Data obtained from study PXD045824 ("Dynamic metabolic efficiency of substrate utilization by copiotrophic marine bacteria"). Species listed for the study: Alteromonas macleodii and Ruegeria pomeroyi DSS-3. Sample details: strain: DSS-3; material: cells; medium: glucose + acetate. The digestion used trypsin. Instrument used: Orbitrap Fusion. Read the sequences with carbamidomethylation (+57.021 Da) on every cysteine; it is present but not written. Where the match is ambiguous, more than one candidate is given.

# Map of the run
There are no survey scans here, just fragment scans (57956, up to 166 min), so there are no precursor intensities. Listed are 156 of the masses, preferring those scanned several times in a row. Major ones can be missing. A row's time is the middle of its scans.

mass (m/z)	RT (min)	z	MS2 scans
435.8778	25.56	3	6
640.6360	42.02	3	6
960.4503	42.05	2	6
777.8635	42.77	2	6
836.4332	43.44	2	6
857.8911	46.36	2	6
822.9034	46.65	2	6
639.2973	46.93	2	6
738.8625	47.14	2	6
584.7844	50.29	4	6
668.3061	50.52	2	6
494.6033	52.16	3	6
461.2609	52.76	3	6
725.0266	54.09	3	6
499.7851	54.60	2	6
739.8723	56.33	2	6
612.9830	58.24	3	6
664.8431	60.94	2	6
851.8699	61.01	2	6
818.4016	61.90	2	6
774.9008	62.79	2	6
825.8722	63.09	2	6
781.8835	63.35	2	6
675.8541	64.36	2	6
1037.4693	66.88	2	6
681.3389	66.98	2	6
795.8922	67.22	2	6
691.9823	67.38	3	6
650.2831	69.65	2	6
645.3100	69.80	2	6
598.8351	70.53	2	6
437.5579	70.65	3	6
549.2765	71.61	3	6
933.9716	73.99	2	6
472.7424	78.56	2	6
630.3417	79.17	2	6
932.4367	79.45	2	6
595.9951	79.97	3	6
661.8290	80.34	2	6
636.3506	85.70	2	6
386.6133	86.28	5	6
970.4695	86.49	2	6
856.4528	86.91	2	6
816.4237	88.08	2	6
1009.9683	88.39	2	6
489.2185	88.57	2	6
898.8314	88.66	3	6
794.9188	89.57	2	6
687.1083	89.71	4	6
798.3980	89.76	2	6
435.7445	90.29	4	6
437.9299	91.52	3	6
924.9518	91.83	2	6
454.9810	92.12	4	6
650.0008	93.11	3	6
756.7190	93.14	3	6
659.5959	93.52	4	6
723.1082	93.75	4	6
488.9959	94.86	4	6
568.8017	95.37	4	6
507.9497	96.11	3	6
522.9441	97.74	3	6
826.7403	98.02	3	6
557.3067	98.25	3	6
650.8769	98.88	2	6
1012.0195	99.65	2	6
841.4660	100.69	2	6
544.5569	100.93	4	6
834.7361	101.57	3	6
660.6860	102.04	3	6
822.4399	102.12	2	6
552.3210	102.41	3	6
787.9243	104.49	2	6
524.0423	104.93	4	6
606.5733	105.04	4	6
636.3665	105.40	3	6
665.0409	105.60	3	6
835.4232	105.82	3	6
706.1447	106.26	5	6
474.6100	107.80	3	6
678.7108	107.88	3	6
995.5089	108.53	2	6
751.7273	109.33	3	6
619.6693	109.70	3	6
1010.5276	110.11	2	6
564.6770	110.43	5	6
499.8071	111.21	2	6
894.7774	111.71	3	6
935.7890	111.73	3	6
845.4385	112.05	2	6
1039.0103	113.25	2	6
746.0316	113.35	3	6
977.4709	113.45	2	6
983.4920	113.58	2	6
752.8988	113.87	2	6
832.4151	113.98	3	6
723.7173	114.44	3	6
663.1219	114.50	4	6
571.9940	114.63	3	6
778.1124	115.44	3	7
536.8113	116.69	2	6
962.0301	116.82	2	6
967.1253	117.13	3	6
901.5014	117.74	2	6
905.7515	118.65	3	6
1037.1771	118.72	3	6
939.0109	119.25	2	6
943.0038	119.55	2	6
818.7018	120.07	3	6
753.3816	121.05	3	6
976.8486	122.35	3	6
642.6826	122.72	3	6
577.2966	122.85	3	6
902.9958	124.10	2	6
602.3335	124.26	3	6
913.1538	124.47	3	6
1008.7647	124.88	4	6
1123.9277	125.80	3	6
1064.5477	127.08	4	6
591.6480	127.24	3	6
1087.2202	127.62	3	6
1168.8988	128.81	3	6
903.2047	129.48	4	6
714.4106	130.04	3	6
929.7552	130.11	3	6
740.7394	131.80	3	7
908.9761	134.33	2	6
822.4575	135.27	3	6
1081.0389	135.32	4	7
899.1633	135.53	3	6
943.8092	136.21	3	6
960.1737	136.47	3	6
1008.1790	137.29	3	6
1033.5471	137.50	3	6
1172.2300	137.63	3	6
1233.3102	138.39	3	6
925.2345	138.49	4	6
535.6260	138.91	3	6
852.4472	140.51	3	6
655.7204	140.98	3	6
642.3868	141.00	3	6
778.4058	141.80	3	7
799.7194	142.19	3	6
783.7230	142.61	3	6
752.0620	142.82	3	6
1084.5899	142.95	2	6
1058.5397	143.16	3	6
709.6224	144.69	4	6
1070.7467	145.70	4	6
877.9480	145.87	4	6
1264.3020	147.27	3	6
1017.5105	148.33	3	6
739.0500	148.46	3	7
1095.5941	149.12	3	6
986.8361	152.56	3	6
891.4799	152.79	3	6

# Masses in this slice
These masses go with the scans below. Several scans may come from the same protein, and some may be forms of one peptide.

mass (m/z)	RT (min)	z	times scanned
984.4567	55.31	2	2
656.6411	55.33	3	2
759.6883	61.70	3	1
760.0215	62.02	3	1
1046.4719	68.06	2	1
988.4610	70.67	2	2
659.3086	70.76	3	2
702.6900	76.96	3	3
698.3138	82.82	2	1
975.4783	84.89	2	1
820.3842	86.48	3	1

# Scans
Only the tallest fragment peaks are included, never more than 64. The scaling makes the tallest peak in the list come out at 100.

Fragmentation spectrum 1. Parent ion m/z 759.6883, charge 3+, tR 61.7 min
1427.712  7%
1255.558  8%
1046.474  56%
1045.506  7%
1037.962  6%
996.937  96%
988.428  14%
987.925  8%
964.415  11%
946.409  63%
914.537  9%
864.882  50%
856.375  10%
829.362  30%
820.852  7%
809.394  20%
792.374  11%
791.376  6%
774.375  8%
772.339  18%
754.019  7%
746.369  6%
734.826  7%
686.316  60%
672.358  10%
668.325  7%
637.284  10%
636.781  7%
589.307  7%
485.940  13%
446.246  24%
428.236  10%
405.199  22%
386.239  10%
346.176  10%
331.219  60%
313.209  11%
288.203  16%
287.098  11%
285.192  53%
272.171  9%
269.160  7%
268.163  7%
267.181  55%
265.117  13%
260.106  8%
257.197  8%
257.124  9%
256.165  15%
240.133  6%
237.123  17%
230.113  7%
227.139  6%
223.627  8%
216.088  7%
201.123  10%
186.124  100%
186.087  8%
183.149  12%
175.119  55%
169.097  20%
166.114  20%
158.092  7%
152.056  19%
Matched peaks:
  175.119 y1
  331.219 y2
  166.114 y2(2+)
  446.246 y3
  223.627 y3(2+)
  809.394 y6
  405.199 y6(2+)
  636.781 y10(2+)
  686.316 y11(2+)
  772.339 y13(2+)
  829.362 y14(2+)
  864.882 y15(2+)
  946.409 y16(2+)
  996.937 y17(2+)
  1046.474 y18(2+)
  186.124 b2
  285.192 b3
  386.239 b4
  158.092 y1-NH3
  313.209 y2-H2O
  428.236 y3-H2O
  791.376 y6-H2O
  964.415 y8-NH3
  820.852 y14-NH3(2+)
  856.375 y15-NH3(2+)
  987.925 y17-H2O(2+)
  988.428 y17-NH3(2+)
  1037.962 y18-NH3(2+)
  169.097 b2-NH3
  267.181 b3-H2O
  268.163 b3-NH3
  774.375 b8-NH3
  668.325 b13-H2O(2+)
  257.197 a3
  754.019 prec-NH3(3+)
  186.087 int AN
  201.123 int VT
  237.123 int TY-CO
  265.117 int TY
  287.098 int NGD
  637.284 y10(2+) 13C
Rank 1: GKVTYANGDVYQGDFTDDRR (99%)

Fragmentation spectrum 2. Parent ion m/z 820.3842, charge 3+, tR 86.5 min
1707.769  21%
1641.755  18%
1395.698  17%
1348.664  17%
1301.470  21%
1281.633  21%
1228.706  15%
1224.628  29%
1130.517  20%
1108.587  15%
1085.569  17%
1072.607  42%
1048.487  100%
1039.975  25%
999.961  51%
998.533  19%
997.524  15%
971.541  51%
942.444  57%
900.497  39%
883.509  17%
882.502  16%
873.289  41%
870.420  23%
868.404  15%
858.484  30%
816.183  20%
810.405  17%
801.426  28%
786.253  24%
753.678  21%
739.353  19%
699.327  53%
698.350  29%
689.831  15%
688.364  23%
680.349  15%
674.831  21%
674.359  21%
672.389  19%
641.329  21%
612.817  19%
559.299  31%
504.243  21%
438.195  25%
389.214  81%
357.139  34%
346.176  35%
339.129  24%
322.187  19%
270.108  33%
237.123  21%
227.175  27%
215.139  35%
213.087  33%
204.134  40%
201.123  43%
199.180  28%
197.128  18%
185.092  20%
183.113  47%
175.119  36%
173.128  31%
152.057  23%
Matched peaks:
  204.134 y2
  389.214 y4
  504.243 y5
  688.364 y7
  1348.664 y13
  674.831 y13(2+)
  739.353 y14(2+)
  870.420 y16(2+)
  942.444 y18(2+)
  999.961 y19(2+)
  1048.487 y20(2+)
  699.327 y20(3+)
  753.678 y21(3+)
  201.123 b2
  1039.975 y20-NH3(2+)
  183.113 b2-H2O
  346.176 b3-H2O
  173.128 a2
  270.108 int PDG
  357.139 int PDGS
Rank 1: VTYPDGSVYEGNFRADLADGQGK (99%)

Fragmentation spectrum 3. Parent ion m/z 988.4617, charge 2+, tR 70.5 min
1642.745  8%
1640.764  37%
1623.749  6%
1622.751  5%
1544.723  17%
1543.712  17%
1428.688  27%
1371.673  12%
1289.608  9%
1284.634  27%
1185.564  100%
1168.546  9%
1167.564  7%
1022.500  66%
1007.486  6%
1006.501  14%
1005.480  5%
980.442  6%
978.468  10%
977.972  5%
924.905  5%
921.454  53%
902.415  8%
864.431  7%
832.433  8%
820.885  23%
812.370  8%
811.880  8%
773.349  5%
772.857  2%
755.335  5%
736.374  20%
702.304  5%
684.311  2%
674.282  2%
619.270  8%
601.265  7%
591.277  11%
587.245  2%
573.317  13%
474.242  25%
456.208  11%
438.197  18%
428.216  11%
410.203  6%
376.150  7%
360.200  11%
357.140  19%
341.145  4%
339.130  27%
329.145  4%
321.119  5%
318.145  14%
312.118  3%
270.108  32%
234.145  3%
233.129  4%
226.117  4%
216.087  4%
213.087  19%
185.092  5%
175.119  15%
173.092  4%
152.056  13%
Matched peaks:
  175.119 y1
  360.200 y3
  474.242 y4
  736.374 y6
  864.431 y7
  921.454 y8
  1022.500 y9
  1185.564 y10
  1284.634 y11
  1371.673 y12
  1428.688 y13
  1543.712 y14
  1640.764 y15
  820.885 y15(2+)
  902.415 y16(2+)
  173.092 b2
  1005.480 y9-NH3
  1167.564 y10-H2O
  1168.546 y10-NH3
  1622.751 y15-H2O
  1623.749 y15-NH3
  811.880 y15-H2O(2+)
  812.370 y15-NH3(2+)
  318.145 b3-H2O
  587.245 b6-H2O
  674.282 b7-H2O
  773.349 b8-H2O
  185.092 int PD-CO
  213.087 int PD
  270.108 int PDG
  357.140 int PDGS
  376.150 int YPD
  456.208 int PDGSV
  619.270 int PDGSVY
  1544.723 y14 13C
Rank 1: ATYPDGSVYTGQYVNGQR (99%)

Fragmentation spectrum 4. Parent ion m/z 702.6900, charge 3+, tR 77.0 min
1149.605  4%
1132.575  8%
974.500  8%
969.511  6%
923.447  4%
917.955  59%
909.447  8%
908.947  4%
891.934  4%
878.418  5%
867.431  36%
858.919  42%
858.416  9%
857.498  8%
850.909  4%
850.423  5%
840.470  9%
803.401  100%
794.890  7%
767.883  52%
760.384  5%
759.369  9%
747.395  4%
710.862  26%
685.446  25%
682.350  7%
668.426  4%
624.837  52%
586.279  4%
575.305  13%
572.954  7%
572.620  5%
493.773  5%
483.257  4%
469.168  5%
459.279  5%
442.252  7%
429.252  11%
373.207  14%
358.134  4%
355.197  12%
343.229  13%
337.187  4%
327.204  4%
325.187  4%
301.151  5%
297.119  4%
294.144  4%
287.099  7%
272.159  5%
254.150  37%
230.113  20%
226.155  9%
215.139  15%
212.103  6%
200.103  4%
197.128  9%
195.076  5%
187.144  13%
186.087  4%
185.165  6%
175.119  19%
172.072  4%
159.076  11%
Matched peaks:
  175.119 y1
  459.279 y4
  685.446 y6
  343.229 y6(2+)
  857.498 y8
  429.252 y8(2+)
  493.773 y9(2+)
  1149.605 y10
  575.305 y10(2+)
  624.837 y11(2+)
  682.350 y12(2+)
  710.862 y13(2+)
  767.883 y14(2+)
  803.401 y15(2+)
  867.431 y16(2+)
  917.955 y17(2+)
  974.500 y18(2+)
  159.076 b2
  272.159 b3
  373.207 b4
  442.252 y4-NH3
  668.426 y6-NH3
  840.470 y8-NH3
  969.511 y9-NH3
  1132.575 y10-NH3
  759.369 y14-NH3(2+)
  794.890 y15-NH3(2+)
  858.919 y16-NH3(2+)
  908.947 y17-H2O(2+)
  909.447 y17-NH3(2+)
  254.150 b3-H2O
  355.197 b4-H2O
  483.257 b5-H2O
  172.072 int NG
  186.087 int AN
  187.144 int TL-CO
  197.128 int TL-H2O
  200.103 int QA
  212.103 int TQ-H2O
  215.139 int TL
  230.113 int TQ
  287.099 int NGD
  301.151 int TQA
  358.134 int ANGD
Rank 1: GTLTQANGDVYEGDLIAGRR (99%)

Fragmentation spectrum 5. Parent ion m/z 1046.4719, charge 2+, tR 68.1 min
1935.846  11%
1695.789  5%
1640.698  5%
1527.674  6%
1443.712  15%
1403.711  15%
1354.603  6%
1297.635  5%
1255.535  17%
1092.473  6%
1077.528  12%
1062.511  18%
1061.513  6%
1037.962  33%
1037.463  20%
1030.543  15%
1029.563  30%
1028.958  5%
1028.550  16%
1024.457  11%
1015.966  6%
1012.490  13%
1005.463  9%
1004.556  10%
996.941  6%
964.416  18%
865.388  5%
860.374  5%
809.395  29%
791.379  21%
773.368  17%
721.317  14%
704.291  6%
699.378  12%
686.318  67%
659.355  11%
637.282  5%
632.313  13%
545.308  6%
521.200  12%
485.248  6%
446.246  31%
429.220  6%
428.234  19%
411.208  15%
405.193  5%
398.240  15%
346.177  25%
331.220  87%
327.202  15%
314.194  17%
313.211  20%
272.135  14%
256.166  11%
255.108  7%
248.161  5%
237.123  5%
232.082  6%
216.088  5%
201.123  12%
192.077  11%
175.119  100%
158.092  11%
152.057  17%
Against scan 1, this peptide measures about 185.11 Da lighter. Shared peaks include that scan's y1, y2, y3, y6, y11(2+) and y17(2+). Shifted by that mass: scan 1's b4 to 201.123 (b2 here).
Matched peaks:
  175.119 y1
  331.220 y2
  446.246 y3
  809.395 y6
  686.318 y11(2+)
  996.941 y17(2+)
  201.123 b2
  721.317 b7
  158.092 y1-NH3
  313.211 y2-H2O
  314.194 y2-NH3
  428.234 y3-H2O
  429.220 y3-NH3
  791.379 y6-H2O
  964.416 y8-NH3
  1092.473 y9-NH3
  1255.535 y10-NH3
  1354.603 y11-NH3
  1640.698 y14-NH3
  346.177 b3-H2O
  704.291 b7-NH3
  1037.463 prec-H2O(2+)
  1037.962 prec-NH3(2+)
  272.135 int DR
Rank 1: VTYANGDVYQGDFTDDRR (90%)

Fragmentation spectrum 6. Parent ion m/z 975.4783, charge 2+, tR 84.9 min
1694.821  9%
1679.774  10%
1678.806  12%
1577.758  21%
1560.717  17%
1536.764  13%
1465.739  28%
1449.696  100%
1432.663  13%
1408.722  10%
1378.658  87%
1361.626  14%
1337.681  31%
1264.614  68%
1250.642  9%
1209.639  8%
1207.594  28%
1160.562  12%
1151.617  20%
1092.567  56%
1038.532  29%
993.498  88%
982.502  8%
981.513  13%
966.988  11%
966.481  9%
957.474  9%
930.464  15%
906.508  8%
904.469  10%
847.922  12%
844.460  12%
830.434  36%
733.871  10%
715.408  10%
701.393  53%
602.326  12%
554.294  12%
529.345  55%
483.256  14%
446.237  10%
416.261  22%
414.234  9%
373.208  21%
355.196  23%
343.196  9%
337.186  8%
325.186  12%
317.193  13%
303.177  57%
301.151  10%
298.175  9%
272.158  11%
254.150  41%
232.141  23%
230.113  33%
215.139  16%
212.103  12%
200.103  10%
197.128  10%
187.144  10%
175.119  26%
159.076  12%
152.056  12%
Compared with scan 4, this peptide measures about 156.11 Da lighter. Recurring here: scan 4's b2, b3, b4 and y1. Shifted by that mass: that scan's y4 to 303.177 (y3 here), y6 to 529.345 (y5 here), y8 to 701.393 (y7 here), y10 to 993.498 (y9 here).
Matched peaks:
  175.119 y1
  232.141 y2
  303.177 y3
  416.261 y4
  529.345 y5
  701.393 y7
  830.434 y8
  993.498 y9
  1092.567 y10
  1207.594 y11
  1264.614 y12
  1378.658 y13
  1449.696 y14
  1577.758 y15
  1678.806 y16
  159.076 b2
  272.158 b3
  373.208 b4
  1361.626 y13-NH3
  1432.663 y14-NH3
  1560.717 y15-NH3
  254.150 b3-H2O
  355.196 b4-H2O
  483.256 b5-H2O
  554.294 b6-H2O
  966.481 prec-H2O(2+)
  187.144 int TL-CO
  197.128 int TL-H2O
  200.103 int QA
  212.103 int TQ-H2O
  215.139 int TL
  230.113 int TQ
  301.151 int TQA
  325.186 int LTQ-H2O
  343.196 int LTQ
  414.234 int LTQA
  966.988 prec-H2O(2+) 13C
Rank 1: GTLTQANGDVYEGDLIAGR (99%)

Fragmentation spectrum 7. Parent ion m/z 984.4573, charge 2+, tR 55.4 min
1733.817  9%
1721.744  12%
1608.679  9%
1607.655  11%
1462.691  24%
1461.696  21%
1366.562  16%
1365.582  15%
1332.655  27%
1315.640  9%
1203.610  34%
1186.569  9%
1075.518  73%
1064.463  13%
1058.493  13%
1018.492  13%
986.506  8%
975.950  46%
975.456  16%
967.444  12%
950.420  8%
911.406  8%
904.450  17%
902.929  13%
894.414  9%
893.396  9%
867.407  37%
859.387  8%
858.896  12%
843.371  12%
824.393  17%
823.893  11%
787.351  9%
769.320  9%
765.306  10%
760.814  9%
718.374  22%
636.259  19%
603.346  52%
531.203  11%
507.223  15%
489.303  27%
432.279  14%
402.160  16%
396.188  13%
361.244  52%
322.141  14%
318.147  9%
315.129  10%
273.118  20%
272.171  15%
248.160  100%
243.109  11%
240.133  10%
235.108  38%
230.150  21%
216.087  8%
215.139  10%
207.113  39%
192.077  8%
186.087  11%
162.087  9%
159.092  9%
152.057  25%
Matched peaks:
  248.160 y2
  361.244 y3
  432.279 y4
  489.303 y5
  603.346 y6
  718.374 y7
  904.450 y8
  1018.492 y9
  1075.518 y10
  1203.610 y11
  1332.655 y12
  1461.696 y13
  823.893 y15(2+)
  1733.817 y16
  867.407 y16(2+)
  902.929 y17(2+)
  235.108 b2
  322.141 b3
  507.223 b5
  636.259 b6
  765.306 b7
  893.396 b8
  950.420 b9
  1064.463 b10
  1365.582 b12
  1607.655 b15
  911.406 b17(2+)
  230.150 y2-H2O
  1058.493 y10-NH3
  1315.640 y12-NH3
  858.896 y16-NH3(2+)
  894.414 y17-NH3(2+)
  207.113 a2
  975.456 prec-H2O(2+)
  975.950 prec-NH3(2+)
  186.087 int GQ
  215.139 int LT
  243.109 int NGA
  273.118 int SGQ
  315.129 int GQE
  402.160 int SGQE
  159.092 imm(W)
  824.393 y15(2+) 13C
  1462.691 y13 13C
Rank 1: YASGQEEKGNWDNGALTK (99%)

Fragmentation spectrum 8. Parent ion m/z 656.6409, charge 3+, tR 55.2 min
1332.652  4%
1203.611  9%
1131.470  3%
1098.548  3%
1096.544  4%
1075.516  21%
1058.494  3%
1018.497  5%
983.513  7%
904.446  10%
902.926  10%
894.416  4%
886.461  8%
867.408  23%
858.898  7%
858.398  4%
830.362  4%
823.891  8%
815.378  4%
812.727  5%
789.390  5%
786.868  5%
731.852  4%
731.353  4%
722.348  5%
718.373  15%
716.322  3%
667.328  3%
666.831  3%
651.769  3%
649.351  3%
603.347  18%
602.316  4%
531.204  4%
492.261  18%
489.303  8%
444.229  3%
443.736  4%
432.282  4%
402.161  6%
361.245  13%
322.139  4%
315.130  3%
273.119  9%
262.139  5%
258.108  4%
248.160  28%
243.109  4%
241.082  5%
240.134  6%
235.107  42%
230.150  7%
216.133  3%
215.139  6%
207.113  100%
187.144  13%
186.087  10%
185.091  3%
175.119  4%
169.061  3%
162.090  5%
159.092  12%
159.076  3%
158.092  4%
Same neutral mass as scan 7, at another charge and at about the same time. Recurring here: scan 7's y8, y9, y10, y11, y12, y15(2+), y16(2+) and y17(2+).
Matched peaks:
  248.160 y2
  361.245 y3
  432.282 y4
  489.303 y5
  603.347 y6
  718.373 y7
  904.446 y8
  1018.497 y9
  1075.516 y10
  1203.611 y11
  1332.652 y12
  666.831 y12(2+)
  731.353 y13(2+)
  823.891 y15(2+)
  867.408 y16(2+)
  902.926 y17(2+)
  235.107 b2
  322.139 b3
  230.150 y2-H2O
  1058.494 y10-NH3
  722.348 y13-H2O(2+)
  786.868 y14-NH3(2+)
  815.378 y15-NH3(2+)
  858.398 y16-H2O(2+)
  858.898 y16-NH3(2+)
  894.416 y17-NH3(2+)
  207.113 a2
  158.092 int GQ-CO
  159.076 int AS
  186.087 int GQ
  187.144 int LT-CO
  215.139 int LT
  243.109 int NGA
  258.108 int QE
  273.119 int SGQ
  315.130 int GQE
  402.161 int SGQE
  159.092 imm(W)
  667.328 y12(2+) 13C
  731.852 y13(2+) 13C
Rank 1: YASGQEEKGNWDNGALTK (99%)

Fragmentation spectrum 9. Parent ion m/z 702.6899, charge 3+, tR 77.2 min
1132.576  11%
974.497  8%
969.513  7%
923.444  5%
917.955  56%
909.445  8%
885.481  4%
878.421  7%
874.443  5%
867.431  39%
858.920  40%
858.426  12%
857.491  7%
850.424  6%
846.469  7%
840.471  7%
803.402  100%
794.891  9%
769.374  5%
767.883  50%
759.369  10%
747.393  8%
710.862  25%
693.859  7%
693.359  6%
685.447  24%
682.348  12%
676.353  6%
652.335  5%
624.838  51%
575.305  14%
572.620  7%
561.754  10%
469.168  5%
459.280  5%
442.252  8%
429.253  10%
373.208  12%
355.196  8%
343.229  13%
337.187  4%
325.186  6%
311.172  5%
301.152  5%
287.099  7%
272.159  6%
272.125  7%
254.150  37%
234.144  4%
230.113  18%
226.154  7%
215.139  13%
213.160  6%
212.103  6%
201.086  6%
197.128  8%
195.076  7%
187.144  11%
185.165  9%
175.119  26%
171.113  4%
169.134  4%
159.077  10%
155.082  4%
The same precursor as scan 4 and at about the same time. Shared peaks include scan 4's y11(2+), y12(2+), y13(2+), y14(2+), y15(2+), y16(2+), y17(2+) and y18(2+).
Matched peaks:
  175.119 y1
  459.280 y4
  685.447 y6
  343.229 y6(2+)
  857.491 y8
  429.253 y8(2+)
  575.305 y10(2+)
  624.838 y11(2+)
  682.348 y12(2+)
  710.862 y13(2+)
  767.883 y14(2+)
  803.402 y15(2+)
  867.431 y16(2+)
  917.955 y17(2+)
  974.497 y18(2+)
  159.077 b2
  272.159 b3
  373.208 b4
  442.252 y4-NH3
  840.471 y8-NH3
  969.513 y9-NH3
  1132.576 y10-NH3
  759.369 y14-NH3(2+)
  794.891 y15-NH3(2+)
  858.426 y16-H2O(2+)
  858.920 y16-NH3(2+)
  909.445 y17-NH3(2+)
  254.150 b3-H2O
  355.196 b4-H2O
  187.144 int TL-CO
  197.128 int TL-H2O
  212.103 int TQ-H2O
  215.139 int TL
  230.113 int TQ
  272.125 int GDV
  287.099 int NGD
  301.152 int TQA
Rank 1: GTLTQANGDVYEGDLIAGRR (99%)

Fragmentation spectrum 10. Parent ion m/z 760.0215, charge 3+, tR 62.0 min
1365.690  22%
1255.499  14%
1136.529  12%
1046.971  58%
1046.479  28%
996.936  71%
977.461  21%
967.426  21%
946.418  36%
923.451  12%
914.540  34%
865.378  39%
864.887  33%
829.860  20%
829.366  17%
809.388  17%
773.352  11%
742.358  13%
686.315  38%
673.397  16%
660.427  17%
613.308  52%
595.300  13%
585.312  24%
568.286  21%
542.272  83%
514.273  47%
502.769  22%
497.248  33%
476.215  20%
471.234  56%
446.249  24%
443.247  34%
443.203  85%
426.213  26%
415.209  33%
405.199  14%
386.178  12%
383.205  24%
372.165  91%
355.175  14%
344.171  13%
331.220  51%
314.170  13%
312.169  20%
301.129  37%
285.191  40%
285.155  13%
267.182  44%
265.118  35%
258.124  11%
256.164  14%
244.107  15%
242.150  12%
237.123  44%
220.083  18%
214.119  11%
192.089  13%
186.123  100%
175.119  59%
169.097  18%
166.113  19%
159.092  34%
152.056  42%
Matched peaks:
  175.119 y1
  331.220 y2
  166.113 y2(2+)
  446.249 y3
  809.388 y6
  405.199 y6(2+)
  686.315 y11(2+)
  829.366 y14(2+)
  864.887 y15(2+)
  946.418 y16(2+)
  996.936 y17(2+)
  1046.479 y18(2+)
  186.123 b2
  285.191 b3
  169.097 b2-NH3
  267.182 b3-H2O
Rank 1: GKVTYANGDVYQGDFTDDRR with an M+1 precursor (99%)

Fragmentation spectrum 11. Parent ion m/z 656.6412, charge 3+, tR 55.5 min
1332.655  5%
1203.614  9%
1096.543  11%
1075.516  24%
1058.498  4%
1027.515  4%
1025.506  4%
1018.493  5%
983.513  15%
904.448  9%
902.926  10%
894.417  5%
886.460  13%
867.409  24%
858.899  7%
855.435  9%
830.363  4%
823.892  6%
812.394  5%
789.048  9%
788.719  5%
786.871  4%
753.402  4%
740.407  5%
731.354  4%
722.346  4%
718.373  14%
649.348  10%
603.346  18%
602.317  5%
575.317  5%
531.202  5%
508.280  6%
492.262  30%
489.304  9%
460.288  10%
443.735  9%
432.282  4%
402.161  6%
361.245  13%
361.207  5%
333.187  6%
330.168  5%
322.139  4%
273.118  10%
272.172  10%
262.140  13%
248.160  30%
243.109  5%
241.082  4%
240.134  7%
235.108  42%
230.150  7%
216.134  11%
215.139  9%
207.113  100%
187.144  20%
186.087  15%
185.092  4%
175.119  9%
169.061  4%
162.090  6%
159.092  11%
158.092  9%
Same precursor as scan 8 and at about the same time. The peaks in common include that scan's y9, y10, y11, y12, y13(2+), y15(2+), y16(2+) and y17(2+).
Matched peaks:
  248.160 y2
  361.245 y3
  432.282 y4
  489.304 y5
  603.346 y6
  718.373 y7
  904.448 y8
  1018.493 y9
  1075.516 y10
  1203.614 y11
  1332.655 y12
  731.354 y13(2+)
  823.892 y15(2+)
  867.409 y16(2+)
  902.926 y17(2+)
  235.108 b2
  322.139 b3
  230.150 y2-H2O
  1058.498 y10-NH3
  722.346 y13-H2O(2+)
  786.871 y14-NH3(2+)
  858.899 y16-NH3(2+)
  894.417 y17-NH3(2+)
  207.113 a2
  158.092 int GQ-CO
  186.087 int GQ
  187.144 int LT-CO
  215.139 int LT
  243.109 int NGA
  273.118 int SGQ
  402.161 int SGQE
  159.092 imm(W)
Rank 1: YASGQEEKGNWDNGALTK (99%)

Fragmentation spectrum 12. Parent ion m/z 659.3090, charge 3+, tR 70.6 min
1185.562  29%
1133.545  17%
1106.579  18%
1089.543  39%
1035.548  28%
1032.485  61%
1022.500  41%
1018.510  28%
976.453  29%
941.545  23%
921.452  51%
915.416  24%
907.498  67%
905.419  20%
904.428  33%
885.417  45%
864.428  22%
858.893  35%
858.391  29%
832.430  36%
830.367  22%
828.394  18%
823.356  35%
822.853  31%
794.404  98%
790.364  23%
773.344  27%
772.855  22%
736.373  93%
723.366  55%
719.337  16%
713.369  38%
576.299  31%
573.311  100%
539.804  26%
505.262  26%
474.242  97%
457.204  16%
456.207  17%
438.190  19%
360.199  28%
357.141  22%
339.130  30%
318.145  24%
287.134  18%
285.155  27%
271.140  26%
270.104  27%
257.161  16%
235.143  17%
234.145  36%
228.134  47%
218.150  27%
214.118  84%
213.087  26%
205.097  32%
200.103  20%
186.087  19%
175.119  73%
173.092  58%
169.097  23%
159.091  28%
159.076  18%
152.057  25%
The same neutral mass as scan 3, at another charge and at about the same time. Shared peaks include that scan's y1, y3, y4, y6, y7, y8, y9 and y10.
Matched peaks:
  175.119 y1
  360.199 y3
  474.242 y4
  573.311 y5
  736.373 y6
  864.428 y7
  921.452 y8
  1022.500 y9
  1185.562 y10
  173.092 b2
  904.428 y8-NH3
  318.145 b3-H2O
  773.344 b8-H2O
  271.140 int VNG
  287.134 int TGQ
  357.141 int PDGS
  456.207 int PDGSV
Rank 1: ATYPDGSVYTGQYVNGQR (99%)

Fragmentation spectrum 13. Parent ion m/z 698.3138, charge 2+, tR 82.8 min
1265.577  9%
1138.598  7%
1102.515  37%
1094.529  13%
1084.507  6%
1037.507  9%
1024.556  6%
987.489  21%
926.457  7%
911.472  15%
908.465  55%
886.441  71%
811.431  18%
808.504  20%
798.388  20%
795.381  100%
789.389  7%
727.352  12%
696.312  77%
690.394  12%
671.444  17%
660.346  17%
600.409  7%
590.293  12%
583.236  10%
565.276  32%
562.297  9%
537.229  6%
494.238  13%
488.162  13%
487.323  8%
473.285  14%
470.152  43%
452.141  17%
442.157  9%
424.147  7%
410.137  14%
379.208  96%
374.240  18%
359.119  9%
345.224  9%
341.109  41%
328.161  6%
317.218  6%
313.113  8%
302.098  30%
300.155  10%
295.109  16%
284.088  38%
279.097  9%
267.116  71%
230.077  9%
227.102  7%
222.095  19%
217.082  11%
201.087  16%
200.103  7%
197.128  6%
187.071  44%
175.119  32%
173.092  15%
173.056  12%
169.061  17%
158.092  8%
Matched peaks:
  175.119 y1
  379.208 y3
  494.238 y4
  565.276 y5
  696.312 y6
  795.381 y7
  908.465 y8
  1037.507 y9
  1094.529 y10
  187.071 b2
  302.098 b3
  359.119 b4
  488.162 b5
  158.092 y1-NH3
  169.061 b2-H2O
  284.088 b3-H2O
  341.109 b4-H2O
  470.152 b5-H2O
  583.236 b6-H2O
  173.056 int GD
  230.077 int GDG
  300.155 int GEI
Rank 1: EGDGEIVMADGFR (99%)
Probably co-isolated: MYDTPEWEAVR (2+), giving b2 295.109, y3 345.224, b3 410.137, y5 660.346, y6 789.389, y7 886.441, y8 987.489, y9 1102.515, y10 1265.577

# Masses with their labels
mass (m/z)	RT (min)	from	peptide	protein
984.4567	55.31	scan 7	YASGQEEKGNWDNGALTK	MORN repeat protein (Q5LWB7)
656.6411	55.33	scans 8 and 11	YASGQEEKGNWDNGALTK	MORN repeat protein (Q5LWB7)
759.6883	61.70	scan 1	GKVTYANGDVYQGDFTDDRR	MORN repeat protein (Q5LWB7)
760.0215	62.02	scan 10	GKVTYANGDVYQGDFTDDRR with an M+1 precursor	MORN repeat protein (Q5LWB7)
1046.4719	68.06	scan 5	VTYANGDVYQGDFTDDRR	MORN repeat protein (Q5LWB7)
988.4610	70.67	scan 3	ATYPDGSVYTGQYVNGQR	MORN repeat protein (Q5LWB7)
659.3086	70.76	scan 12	ATYPDGSVYTGQYVNGQR	MORN repeat protein (Q5LWB7)
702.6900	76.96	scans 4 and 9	GTLTQANGDVYEGDLIAGRR	MORN repeat protein (Q5LWB7)
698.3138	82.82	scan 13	EGDGEIVMADGFR	MORN repeat protein (Q5LWB7)
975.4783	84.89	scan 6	GTLTQANGDVYEGDLIAGR	MORN repeat protein (Q5LWB7)
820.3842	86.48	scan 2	VTYPDGSVYEGNFRADLADGQGK	MORN repeat protein (Q5LWB7)

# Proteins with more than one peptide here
- Scans 1, 2, 3, 4, 5, 6, 7, 8, 9, 10, 11, 12 and 13: 8 peptides of MORN repeat protein (SPO0425, Q5LWB7). These scans cover residues 212-231, 235-254, 283-305, 375-405 and 446-463 of its 470 residues.